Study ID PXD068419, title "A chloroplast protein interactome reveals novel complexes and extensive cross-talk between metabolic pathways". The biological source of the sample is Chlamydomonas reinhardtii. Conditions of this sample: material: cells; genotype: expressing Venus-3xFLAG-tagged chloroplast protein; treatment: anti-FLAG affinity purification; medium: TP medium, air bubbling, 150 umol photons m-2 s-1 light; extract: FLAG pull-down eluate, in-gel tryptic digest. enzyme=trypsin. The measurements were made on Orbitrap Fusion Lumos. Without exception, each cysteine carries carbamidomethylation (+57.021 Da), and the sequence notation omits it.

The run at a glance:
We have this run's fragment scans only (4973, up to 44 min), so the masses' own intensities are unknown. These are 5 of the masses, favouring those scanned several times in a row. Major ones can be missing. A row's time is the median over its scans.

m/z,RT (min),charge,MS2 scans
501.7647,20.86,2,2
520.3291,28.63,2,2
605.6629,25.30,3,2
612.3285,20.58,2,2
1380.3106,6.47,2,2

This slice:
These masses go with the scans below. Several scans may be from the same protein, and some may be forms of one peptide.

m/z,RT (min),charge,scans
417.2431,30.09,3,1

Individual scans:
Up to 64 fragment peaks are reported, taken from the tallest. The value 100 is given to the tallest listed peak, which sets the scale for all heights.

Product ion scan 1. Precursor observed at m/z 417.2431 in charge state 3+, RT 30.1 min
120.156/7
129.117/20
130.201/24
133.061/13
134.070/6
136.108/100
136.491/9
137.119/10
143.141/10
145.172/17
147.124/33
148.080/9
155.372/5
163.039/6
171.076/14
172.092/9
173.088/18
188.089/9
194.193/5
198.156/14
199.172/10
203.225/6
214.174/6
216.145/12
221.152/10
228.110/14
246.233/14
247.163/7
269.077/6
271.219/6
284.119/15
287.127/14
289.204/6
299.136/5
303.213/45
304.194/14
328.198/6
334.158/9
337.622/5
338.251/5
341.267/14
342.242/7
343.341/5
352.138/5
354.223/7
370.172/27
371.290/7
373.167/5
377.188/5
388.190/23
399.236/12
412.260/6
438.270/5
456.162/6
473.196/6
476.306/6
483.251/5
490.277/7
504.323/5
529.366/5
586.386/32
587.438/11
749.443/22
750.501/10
Best hit: TANTIYGIIGVK [0.99]
Source protein: Small ribosomal subunit protein uS3c (rps3, Q08365)
Peaks accounted for:
ion	m/z
b(2)	173.088
b(3)	287.127
y(3)	303.213
b(4)-H2O	370.172
b(4)	388.190
b(5)-H2O	483.251
y(5)	529.366
y(6)	586.386
y(7)	749.443

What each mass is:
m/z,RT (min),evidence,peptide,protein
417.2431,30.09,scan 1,TANTIYGIIGVK,rps3